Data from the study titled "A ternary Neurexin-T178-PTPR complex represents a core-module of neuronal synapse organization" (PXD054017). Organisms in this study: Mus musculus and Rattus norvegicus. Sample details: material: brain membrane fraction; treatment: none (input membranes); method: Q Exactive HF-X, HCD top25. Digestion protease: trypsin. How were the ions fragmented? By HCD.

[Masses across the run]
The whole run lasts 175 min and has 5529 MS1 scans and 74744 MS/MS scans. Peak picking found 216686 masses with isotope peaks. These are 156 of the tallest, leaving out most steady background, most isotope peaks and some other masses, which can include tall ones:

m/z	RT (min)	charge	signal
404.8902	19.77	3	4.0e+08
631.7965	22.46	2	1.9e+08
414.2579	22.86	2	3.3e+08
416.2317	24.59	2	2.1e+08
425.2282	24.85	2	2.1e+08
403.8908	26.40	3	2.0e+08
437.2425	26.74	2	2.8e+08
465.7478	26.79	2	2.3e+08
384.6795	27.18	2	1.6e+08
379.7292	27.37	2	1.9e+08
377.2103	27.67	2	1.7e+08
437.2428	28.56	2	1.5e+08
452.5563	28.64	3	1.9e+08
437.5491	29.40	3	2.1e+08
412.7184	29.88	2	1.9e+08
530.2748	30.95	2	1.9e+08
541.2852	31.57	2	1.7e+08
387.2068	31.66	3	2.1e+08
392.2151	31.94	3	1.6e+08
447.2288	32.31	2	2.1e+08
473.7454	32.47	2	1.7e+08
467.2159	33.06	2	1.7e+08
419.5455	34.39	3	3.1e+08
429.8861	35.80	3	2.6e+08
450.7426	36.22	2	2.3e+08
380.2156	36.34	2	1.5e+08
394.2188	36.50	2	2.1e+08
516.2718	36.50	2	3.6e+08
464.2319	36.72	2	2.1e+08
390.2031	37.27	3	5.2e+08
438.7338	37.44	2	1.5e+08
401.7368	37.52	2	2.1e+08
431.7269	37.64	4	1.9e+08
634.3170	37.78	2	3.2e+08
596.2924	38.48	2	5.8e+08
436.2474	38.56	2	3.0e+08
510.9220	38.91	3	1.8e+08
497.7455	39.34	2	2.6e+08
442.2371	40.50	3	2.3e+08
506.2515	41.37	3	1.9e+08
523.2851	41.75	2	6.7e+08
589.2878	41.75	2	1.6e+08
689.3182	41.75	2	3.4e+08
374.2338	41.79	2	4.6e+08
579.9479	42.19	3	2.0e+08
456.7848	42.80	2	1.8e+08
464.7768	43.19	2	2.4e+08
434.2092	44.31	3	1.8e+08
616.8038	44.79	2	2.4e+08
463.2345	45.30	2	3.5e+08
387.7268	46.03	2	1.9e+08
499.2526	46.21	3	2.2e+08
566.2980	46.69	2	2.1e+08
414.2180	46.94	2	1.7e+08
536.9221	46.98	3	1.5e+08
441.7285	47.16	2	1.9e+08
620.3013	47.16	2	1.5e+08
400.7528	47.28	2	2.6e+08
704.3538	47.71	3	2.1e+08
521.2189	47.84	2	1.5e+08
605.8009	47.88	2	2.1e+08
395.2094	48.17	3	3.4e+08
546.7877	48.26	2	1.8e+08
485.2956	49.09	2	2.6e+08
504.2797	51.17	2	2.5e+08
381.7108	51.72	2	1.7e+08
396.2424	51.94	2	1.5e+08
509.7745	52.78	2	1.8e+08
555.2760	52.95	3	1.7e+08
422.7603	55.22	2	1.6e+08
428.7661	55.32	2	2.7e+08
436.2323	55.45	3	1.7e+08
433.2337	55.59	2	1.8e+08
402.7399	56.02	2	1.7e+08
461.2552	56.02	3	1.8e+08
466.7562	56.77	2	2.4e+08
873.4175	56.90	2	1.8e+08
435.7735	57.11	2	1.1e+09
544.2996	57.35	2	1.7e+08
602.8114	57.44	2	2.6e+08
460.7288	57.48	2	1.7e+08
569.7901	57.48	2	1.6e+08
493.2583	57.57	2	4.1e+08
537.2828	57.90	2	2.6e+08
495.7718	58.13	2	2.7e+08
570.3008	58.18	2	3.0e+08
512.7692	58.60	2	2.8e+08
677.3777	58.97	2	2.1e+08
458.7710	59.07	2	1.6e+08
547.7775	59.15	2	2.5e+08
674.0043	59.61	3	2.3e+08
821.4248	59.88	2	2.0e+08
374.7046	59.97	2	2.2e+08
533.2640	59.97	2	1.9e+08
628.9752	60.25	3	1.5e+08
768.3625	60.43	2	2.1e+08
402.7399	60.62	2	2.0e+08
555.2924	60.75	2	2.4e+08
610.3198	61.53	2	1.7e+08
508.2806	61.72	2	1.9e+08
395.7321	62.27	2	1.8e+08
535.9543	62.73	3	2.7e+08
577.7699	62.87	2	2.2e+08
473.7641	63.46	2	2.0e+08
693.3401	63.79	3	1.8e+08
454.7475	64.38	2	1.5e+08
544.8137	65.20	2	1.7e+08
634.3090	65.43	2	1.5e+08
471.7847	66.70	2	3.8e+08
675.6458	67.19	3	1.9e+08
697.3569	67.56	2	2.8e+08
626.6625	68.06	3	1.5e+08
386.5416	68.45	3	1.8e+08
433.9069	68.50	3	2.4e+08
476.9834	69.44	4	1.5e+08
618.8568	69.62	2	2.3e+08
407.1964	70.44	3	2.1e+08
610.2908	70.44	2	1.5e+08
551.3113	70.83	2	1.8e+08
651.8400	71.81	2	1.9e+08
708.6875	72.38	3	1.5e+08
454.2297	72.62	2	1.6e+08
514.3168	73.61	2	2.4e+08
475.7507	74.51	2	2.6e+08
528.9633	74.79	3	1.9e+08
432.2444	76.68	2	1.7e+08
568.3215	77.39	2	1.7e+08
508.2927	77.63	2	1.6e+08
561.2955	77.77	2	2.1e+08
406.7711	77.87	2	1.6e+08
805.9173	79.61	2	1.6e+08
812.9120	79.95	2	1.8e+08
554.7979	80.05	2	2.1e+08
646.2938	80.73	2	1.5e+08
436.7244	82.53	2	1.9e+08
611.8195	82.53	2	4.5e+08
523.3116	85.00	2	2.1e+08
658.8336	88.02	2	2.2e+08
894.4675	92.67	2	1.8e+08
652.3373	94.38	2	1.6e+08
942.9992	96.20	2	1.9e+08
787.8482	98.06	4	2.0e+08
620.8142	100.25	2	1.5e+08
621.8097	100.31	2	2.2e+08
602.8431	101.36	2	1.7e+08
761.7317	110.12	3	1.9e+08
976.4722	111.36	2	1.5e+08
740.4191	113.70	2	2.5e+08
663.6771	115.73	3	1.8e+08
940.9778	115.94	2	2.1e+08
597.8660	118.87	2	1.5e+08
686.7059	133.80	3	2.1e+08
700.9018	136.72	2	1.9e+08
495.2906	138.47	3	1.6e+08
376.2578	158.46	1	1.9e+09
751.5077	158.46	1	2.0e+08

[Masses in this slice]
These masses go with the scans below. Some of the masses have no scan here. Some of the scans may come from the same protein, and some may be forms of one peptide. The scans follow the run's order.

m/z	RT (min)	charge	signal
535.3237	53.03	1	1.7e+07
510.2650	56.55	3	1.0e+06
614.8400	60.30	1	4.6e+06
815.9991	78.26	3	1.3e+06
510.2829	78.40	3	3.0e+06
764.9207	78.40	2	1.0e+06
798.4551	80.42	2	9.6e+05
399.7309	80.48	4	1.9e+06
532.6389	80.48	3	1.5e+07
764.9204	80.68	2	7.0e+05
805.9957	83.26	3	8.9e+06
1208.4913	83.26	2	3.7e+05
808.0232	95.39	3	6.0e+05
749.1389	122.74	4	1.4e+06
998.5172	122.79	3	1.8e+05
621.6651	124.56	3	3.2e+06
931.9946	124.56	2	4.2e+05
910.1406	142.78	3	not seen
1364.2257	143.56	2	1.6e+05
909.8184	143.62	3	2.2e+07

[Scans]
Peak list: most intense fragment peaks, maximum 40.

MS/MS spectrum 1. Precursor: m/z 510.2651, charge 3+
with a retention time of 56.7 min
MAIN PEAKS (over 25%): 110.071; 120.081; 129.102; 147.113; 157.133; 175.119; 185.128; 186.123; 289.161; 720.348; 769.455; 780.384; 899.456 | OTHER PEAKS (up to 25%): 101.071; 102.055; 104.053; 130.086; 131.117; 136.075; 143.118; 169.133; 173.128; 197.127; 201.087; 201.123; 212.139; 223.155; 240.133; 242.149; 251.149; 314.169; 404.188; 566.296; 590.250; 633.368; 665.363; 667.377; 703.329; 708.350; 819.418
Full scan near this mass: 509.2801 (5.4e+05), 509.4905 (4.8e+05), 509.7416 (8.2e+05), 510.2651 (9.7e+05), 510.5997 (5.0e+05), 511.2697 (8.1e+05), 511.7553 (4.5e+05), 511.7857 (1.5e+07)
Possible identities:
- IAEMGKPVLGEN[+0.9840]NR: 90%
- IAEMGKPVLGENN[+0.9840]R: 10%
The peaks do not settle the modification site.
Protein: Sodium/calcium exchanger 2 (Slc8a2, Q8K596)
Annotated peaks (best match): 102.055 -> imm. E | 104.053 -> imm. M | 157.133 -> a2 | 175.119 -> y1 | 185.128 -> b2 | 289.161 -> y2 | 314.169 -> b3 | 404.188 -> y3 | 590.250 -> y5 | 703.329 -> y6 | 708.350 -> y13 2+ | 899.456 -> y8

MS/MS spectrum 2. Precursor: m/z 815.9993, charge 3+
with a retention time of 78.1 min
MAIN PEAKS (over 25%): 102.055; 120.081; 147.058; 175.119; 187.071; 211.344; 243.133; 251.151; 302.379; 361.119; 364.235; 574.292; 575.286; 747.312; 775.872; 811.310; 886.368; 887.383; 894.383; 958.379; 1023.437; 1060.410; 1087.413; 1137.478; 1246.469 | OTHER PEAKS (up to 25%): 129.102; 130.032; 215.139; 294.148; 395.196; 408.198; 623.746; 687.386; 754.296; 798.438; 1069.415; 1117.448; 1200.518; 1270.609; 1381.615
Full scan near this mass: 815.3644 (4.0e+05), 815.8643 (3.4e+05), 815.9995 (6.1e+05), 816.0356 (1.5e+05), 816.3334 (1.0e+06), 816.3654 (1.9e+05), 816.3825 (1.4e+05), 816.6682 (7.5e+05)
Possible identities:
- GGGVHYEDAC[+71.0371]GELEFGDDETM[+15.9949]K: 65%
Protein: Sodium/calcium exchanger 2 (Slc8a2, Q8K596), if the peptide is right
Annotated peaks: 102.055 -> imm. E | 120.081 -> imm. F | 129.102 -> y1-H2O | 187.071 -> int(DA) | 215.139 -> int(EL-CO) | 243.133 -> int(EL) | 294.148 -> y2 | 361.119 -> int(DAC[+71.0371]) | 395.196 -> y3 | 408.198 -> b5 | 623.746 -> b12 2+ | 747.312 -> y7-CH4SO | 754.296 -> y6 | 811.310 -> y7 | 886.368 -> b9 | 887.383 -> b9 13C | 894.383 -> y8-CH4SO | 958.379 -> y8 | 1023.437 -> y9-CH4SO | 1060.410 -> b10 | 1069.415 -> y9-H2O | 1087.413 -> y9 | 1117.448 -> b11 | 1200.518 -> y10 | 1246.469 -> b12

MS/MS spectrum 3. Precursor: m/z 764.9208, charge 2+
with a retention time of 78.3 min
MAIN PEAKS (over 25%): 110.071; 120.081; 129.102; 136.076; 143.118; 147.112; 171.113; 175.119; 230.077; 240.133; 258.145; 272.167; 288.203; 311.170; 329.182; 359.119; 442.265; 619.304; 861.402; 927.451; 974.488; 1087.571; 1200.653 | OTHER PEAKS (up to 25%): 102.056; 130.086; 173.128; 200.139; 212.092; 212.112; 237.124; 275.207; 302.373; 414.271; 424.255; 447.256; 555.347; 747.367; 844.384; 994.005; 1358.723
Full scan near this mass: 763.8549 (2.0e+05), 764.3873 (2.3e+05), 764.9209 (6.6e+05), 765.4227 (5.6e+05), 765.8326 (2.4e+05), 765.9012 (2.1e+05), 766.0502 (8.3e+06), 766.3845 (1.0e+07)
Possible identities:
- GISALLLNQGN[+0.9840]GDKK: 95%
Protein: Sodium/calcium exchanger 2 (Slc8a2, Q8K596)
Annotated peaks: 129.102 -> y1-H2O | 130.086 -> y1-NH3 | 143.118 -> a2 | 147.112 -> y1 | 171.113 -> b2 | 230.077 -> int(GN[+0.9840]G) | 240.133 -> b3-H2O | 258.145 -> b3 | 275.207 -> y2 | 311.170 -> b4-H2O | 329.182 -> b4 | 414.271 -> a5 | 424.255 -> b5-H2O | 442.265 -> b5 | 447.256 -> y4 | 555.347 -> b6 | 619.304 -> y6 | 747.367 -> y7 | 844.384 -> y8-NH3 | 861.402 -> y8 | 974.488 -> y9 | 1087.571 -> y10 | 1200.653 -> y11 | 1358.723 -> y13

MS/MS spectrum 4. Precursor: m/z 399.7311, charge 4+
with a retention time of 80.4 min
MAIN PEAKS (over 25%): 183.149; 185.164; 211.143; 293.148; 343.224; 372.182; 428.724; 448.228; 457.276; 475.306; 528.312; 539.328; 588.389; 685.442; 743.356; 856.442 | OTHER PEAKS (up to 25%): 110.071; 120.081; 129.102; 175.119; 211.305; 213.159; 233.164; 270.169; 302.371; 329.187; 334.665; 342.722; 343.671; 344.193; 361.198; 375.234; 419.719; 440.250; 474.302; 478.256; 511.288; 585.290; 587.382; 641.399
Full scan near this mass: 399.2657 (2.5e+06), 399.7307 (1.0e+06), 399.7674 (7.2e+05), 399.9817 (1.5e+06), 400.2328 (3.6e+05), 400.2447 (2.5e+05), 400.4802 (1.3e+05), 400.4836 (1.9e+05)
Possible identities:
- KTNLALVIGTHSWR: 99%
Protein: Sodium/calcium exchanger 2 (Slc8a2, Q8K596)
Annotated peaks: 110.071 -> imm. H | 175.119 -> y1 | 185.164 -> int(LV-CO) | 213.159 -> int(LV) | 293.148 -> y4 2+ | 329.187 -> int(TNL) | 334.665 -> y5-H2O 2+ | 343.671 -> y5 2+ | 344.193 -> b3 | 361.198 -> y2 | 372.182 -> y6 2+ | 419.719 -> y7-H2O 2+ | 428.724 -> y7 2+ | 440.250 -> b4-NH3 | 448.228 -> y3 | 457.276 -> b4 | 478.256 -> y8 2+ | 511.288 -> b5-NH3 | 528.312 -> b5 | 585.290 -> y4 | 641.399 -> b6 | 743.356 -> y6 | 856.442 -> y7

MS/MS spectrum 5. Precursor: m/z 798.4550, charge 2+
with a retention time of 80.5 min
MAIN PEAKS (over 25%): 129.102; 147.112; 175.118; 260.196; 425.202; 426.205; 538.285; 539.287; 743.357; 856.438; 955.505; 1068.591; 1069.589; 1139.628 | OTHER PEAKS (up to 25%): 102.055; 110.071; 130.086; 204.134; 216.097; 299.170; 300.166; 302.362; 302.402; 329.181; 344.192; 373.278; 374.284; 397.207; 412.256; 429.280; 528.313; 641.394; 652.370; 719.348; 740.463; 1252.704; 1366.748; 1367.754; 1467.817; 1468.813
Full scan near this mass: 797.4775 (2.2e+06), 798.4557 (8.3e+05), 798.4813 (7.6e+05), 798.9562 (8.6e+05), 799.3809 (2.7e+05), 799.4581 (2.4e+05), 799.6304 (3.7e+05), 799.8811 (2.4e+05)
Same neutral mass as scan 4, at another charge and at about the same time. The peaks in common include that scan's b3, b5, b6, y1, y6 and y7.
Possible identities:
- KTNLALVIGTHSWR: 99%
Protein: Sodium/calcium exchanger 2 (Slc8a2, Q8K596)
Annotated peaks: 110.071 -> imm. H | 175.118 -> y1 | 299.170 -> int(NLA) | 329.181 -> int(TNL) | 344.192 -> b3 | 412.256 -> int(NLAL) | 528.313 -> b5 | 641.394 -> b6 | 740.463 -> b7 | 743.357 -> y6 | 856.438 -> y7 | 955.505 -> y8 | 1068.591 -> y9 | 1069.589 -> y9 13C | 1139.628 -> y10 | 1252.704 -> y11 | 1366.748 -> y12 | 1367.754 -> y12 13C | 1467.817 -> y13 | 1468.813 -> y13 13C

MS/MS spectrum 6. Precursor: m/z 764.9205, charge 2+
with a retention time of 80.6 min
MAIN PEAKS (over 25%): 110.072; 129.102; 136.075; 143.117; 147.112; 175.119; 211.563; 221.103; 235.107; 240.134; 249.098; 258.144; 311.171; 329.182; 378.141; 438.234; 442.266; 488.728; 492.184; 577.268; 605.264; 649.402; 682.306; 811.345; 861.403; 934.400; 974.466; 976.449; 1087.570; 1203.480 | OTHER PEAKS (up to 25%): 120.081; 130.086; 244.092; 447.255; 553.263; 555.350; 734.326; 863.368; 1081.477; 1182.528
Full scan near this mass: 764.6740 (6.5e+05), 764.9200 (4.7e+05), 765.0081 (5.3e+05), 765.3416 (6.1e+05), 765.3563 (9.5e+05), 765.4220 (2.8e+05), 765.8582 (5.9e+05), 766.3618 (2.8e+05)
Same precursor as scan 3, but 2 min later. Shared peaks include that scan's b3, b4, b5, b6, y1, y4, y8 and y10.
Possible identities:
- GISALLLNQGN[+0.9840]GDKK: 75%
- GISALLLN[+0.9840]QGNGDKK: 15%
- GISALLLNQ[+0.9840]GNGDKK: 5%
The peaks do not settle the modification site.
Protein: Sodium/calcium exchanger 2 (Slc8a2, Q8K596)
Annotated peaks (best match): 129.102 -> y1-H2O | 130.086 -> y1-NH3 | 143.117 -> a2 | 147.112 -> y1 | 240.134 -> b3-H2O | 258.144 -> b3 | 311.171 -> b4-H2O | 329.182 -> b4 | 442.266 -> b5 | 447.255 -> y4 | 555.350 -> b6 | 861.403 -> y8 | 1087.570 -> y10

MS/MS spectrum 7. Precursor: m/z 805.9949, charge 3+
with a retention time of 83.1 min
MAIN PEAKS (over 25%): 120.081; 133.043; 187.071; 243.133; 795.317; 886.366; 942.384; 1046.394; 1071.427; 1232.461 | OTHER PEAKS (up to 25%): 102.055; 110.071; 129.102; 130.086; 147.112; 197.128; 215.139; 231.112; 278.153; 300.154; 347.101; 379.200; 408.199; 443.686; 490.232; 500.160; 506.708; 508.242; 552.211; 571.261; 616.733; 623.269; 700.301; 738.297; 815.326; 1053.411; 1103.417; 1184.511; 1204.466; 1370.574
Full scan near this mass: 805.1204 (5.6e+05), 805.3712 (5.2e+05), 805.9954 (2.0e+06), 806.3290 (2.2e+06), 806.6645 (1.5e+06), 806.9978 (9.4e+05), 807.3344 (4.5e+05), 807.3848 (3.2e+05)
Possible identities:
- GGGVHYEDAC[+57.0215]GELEFGDDETMK: 99%
Protein: Sodium/calcium exchanger 2 (Slc8a2, Q8K596)
Annotated peaks: 102.055 -> imm. E | 110.071 -> imm. H | 120.081 -> imm. F | 129.102 -> y1-H2O | 130.086 -> y1-NH3 | 133.043 -> imm. C(cam) | 147.112 -> y1 | 187.071 -> int(DA) | 215.139 -> int(EL-CO) | 243.133 -> int(EL) | 278.153 -> y2 | 300.154 -> int(GEL) | 347.101 -> int(DAC[+57.0215]) | 379.200 -> y3 | 408.199 -> b5 | 443.686 -> b9 2+ | 490.232 -> y4-H2O | 508.242 -> y4 | 552.211 -> b11 2+ | 571.261 -> b6 | 616.733 -> b12 2+ | 623.269 -> y5 | 700.301 -> b7 | 738.297 -> y6 | 795.317 -> y7 | 815.326 -> b8 | 886.366 -> b9 | 942.384 -> y8 | 1046.394 -> b10 | 1053.411 -> y9-H2O | 1071.427 -> y9 | 1103.417 -> b11 | 1184.511 -> y10 | 1204.466 -> a12 | 1232.461 -> b12 | 1370.574 -> y12

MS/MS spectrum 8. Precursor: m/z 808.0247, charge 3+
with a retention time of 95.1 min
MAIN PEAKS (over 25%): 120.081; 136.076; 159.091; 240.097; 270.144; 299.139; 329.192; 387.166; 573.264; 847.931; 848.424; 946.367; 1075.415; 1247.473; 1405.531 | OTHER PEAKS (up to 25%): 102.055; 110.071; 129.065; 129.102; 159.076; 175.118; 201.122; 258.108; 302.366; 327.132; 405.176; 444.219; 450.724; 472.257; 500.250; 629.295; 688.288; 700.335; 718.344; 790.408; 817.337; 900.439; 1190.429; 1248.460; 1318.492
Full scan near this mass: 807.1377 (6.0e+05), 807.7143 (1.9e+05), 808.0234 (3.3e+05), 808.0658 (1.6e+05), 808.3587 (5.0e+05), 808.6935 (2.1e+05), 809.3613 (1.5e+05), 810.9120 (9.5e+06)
Possible identities:
- EQFIEAVTVSAGDEEEDEDGPR: 99%
Protein: Sodium/calcium exchanger 2 (Slc8a2, Q8K596)
Annotated peaks: 102.055 -> a1 | 120.081 -> imm. F | 129.065 -> int(AG) | 159.076 -> int(SA) | 175.118 -> y1 | 201.122 -> int(VT) | 240.097 -> b2-H2O | 258.108 -> b2 | 329.192 -> y3 | 387.166 -> b3-H2O | 405.176 -> b3 | 444.219 -> y4 | 500.250 -> b4-H2O | 573.264 -> y5 | 629.295 -> b5-H2O | 688.288 -> y6 | 700.335 -> b6-H2O | 718.344 -> b6 | 817.337 -> y7 | 900.439 -> b8-H2O | 946.367 -> y8 | 1075.415 -> y9 | 1190.429 -> y10 | 1247.473 -> y11 | 1248.460 -> y11 13C | 1318.492 -> y12 | 1405.531 -> y13

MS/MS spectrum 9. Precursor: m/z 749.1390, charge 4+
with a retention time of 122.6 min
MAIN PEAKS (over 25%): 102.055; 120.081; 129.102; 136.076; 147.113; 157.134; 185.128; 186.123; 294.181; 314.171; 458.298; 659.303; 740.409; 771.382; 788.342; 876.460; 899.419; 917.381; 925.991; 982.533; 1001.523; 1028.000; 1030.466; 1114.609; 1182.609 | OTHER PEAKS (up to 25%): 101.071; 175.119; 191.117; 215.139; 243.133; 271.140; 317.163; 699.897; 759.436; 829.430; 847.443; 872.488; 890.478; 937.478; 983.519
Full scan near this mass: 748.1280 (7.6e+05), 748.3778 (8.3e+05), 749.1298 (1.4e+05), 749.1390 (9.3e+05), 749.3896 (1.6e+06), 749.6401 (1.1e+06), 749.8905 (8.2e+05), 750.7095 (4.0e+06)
Possible identities:
- IAEMGKPVLGENNRLEVIIEESYDFK: 90%
Protein: Sodium/calcium exchanger 2 (Slc8a2, Q8K596)
Annotated peaks: 102.055 -> imm. E | 120.081 -> imm. F | 129.102 -> y1-H2O | 136.076 -> imm. Y | 147.113 -> y1 | 157.134 -> a2 | 185.128 -> b2 | 186.123 -> int(GK) | 215.139 -> int(LE-CO) | 243.133 -> int(LE) | 294.181 -> y2 | 314.171 -> b3 | 317.163 -> int(MGK) | 659.303 -> y5 | 788.342 -> y6 | 876.460 -> b16 2+ | 917.381 -> y7 | 925.991 -> b17 2+ | 982.533 -> b18 2+ | 1028.000 -> y17 2+ | 1030.466 -> y8 | 1182.609 -> y20 2+
Looks chimeric with: GAPRPPPSSPPLSIMGLMPLTK, 3+, precursor 748.75. Ions: 458.298 -> y4 | 759.436 -> y7 | 847.443 -> b9 | 890.478 -> y8

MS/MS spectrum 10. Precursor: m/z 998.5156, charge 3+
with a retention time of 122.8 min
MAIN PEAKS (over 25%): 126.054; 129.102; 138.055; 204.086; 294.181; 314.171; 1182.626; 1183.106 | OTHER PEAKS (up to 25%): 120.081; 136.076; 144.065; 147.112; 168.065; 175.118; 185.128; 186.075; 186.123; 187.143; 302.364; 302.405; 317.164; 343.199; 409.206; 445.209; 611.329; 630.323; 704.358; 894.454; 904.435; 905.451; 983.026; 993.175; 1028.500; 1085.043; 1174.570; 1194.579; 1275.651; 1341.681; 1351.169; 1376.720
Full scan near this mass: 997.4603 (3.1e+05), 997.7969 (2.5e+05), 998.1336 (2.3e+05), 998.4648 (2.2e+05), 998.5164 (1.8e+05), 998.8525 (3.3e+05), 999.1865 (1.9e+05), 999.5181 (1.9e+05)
The same neutral mass as scan 9, at another charge and at about the same time. The peaks in common include that scan's b2, b3, y1 and y2.
Possible identities:
- IAEMGKPVLGENNRLEVIIEESYDFK: 90%
Protein: Sodium/calcium exchanger 2 (Slc8a2, Q8K596)
Annotated peaks: 120.081 -> imm. F | 129.102 -> y1-H2O | 136.076 -> imm. Y | 147.112 -> y1 | 185.128 -> b2 | 294.181 -> y2 | 314.171 -> b3 | 317.164 -> int(MGK) | 409.206 -> y3 | 445.209 -> b4 | 630.323 -> b6 | 1341.681 -> b24-H2O 2+

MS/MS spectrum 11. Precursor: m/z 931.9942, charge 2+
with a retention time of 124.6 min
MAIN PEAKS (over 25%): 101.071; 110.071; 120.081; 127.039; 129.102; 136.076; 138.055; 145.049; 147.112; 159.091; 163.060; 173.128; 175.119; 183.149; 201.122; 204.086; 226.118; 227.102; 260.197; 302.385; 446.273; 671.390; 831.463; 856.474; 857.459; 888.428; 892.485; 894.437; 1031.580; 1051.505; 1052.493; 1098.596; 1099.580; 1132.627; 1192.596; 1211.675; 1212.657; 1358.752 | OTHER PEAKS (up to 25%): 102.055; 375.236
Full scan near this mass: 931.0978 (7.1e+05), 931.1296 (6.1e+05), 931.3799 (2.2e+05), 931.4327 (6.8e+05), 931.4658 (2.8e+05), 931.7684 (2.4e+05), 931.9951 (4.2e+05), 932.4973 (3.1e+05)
Possible identities:
- KDNFFIELGQPQWLK: 99%
Protein: Sodium/calcium exchanger 2 (Slc8a2, Q8K596)
Annotated peaks: 101.071 -> imm. Q | 102.055 -> imm. E | 120.081 -> imm. F | 129.102 -> y1-H2O | 147.112 -> y1 | 159.091 -> imm. W | 226.118 -> b2-H2O | 227.102 -> b2-NH3 | 260.197 -> y2 | 446.273 -> y3 | 671.390 -> y5 | 856.474 -> y7 | 894.437 -> b7 | 1098.596 -> y9 | 1192.596 -> b10 | 1211.675 -> y10 | 1358.752 -> y11

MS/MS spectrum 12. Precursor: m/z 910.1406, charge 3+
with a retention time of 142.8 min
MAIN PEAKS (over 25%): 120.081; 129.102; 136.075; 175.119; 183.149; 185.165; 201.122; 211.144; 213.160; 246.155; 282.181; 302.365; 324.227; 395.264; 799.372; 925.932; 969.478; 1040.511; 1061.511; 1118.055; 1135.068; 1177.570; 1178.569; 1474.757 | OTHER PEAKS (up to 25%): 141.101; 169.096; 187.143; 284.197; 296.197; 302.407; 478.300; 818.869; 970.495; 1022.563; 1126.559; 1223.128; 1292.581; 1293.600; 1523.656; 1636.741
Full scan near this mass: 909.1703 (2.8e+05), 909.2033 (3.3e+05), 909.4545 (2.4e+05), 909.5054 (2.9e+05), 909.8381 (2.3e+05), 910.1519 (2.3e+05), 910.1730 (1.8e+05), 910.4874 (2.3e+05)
Possible identities: no confident match

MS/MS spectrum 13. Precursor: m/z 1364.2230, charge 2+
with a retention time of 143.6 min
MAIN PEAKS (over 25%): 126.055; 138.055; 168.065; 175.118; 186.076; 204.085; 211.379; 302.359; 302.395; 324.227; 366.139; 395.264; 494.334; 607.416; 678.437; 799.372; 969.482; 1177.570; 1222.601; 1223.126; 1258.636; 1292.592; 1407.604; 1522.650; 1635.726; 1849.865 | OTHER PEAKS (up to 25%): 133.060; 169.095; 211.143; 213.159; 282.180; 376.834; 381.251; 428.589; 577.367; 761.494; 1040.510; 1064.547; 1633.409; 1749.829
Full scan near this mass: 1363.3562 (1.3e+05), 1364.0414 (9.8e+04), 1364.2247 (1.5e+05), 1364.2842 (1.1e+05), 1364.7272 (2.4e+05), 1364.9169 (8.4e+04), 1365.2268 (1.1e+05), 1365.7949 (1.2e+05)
Possible identities:
- LVAPLLATVTILDDDHAGIFSFQDR: 99%
Protein: Sodium/calcium exchanger 2 (Slc8a2, Q8K596)
Annotated peaks: 175.118 -> y1 | 213.159 -> b2 | 282.180 -> int(APL) | 324.227 -> int(PLL) | 381.251 -> b4 | 395.264 -> int(APLL) | 494.334 -> b5 | 607.416 -> b6 | 678.437 -> b7 | 761.494 -> b8-H2O | 799.372 -> y6 | 969.482 -> y8 | 1040.510 -> y9 | 1177.570 -> y10 | 1222.601 -> y22 2+ | 1292.592 -> y11 | 1407.604 -> y12 | 1522.650 -> y13 | 1635.726 -> y14 | 1849.865 -> y16

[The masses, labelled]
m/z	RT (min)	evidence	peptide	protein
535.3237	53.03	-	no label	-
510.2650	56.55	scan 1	IAEMGKPVLGEN[+0.9840]NR (site uncertain)	Slc8a2
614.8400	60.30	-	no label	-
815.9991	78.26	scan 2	GGGVHYEDAC[+71.0371]GELEFGDDETM[+15.9949]K (uncertain)	Slc8a2, if the peptide is right
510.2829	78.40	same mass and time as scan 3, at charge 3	GISALLLNQGN[+0.9840]GDKK	Slc8a2
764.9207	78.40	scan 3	GISALLLNQGN[+0.9840]GDKK	Slc8a2
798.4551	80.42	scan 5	KTNLALVIGTHSWR	Slc8a2
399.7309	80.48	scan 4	KTNLALVIGTHSWR	Slc8a2
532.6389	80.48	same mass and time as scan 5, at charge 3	KTNLALVIGTHSWR	Slc8a2
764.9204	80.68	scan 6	GISALLLNQGN[+0.9840]GDKK (site uncertain)	Slc8a2
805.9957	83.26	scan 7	GGGVHYEDAC[+57.0215]GELEFGDDETMK	Slc8a2
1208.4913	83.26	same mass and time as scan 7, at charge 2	GGGVHYEDAC[+57.0215]GELEFGDDETMK	Slc8a2
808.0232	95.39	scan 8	EQFIEAVTVSAGDEEEDEDGPR	Slc8a2
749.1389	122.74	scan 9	IAEMGKPVLGENNRLEVIIEESYDFK	Slc8a2
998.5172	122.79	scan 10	IAEMGKPVLGENNRLEVIIEESYDFK	Slc8a2
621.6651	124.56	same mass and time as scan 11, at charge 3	KDNFFIELGQPQWLK	Slc8a2
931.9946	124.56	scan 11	KDNFFIELGQPQWLK	Slc8a2
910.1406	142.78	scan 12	no label	-
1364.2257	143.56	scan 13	LVAPLLATVTILDDDHAGIFSFQDR	Slc8a2
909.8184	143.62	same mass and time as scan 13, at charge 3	LVAPLLATVTILDDDHAGIFSFQDR	Slc8a2

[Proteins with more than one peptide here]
- Scans 1, 3, 4, 5, 6, 7, 8, 9, 10, 11 and 13: 8 peptides of Sodium/calcium exchanger 2 (Slc8a2, Q8K596). These scans cover residues 506-530, 568-589, 604-618, 620-634, 645-670 and 679-714 of its 921 residues. Scan 2 may belong here too.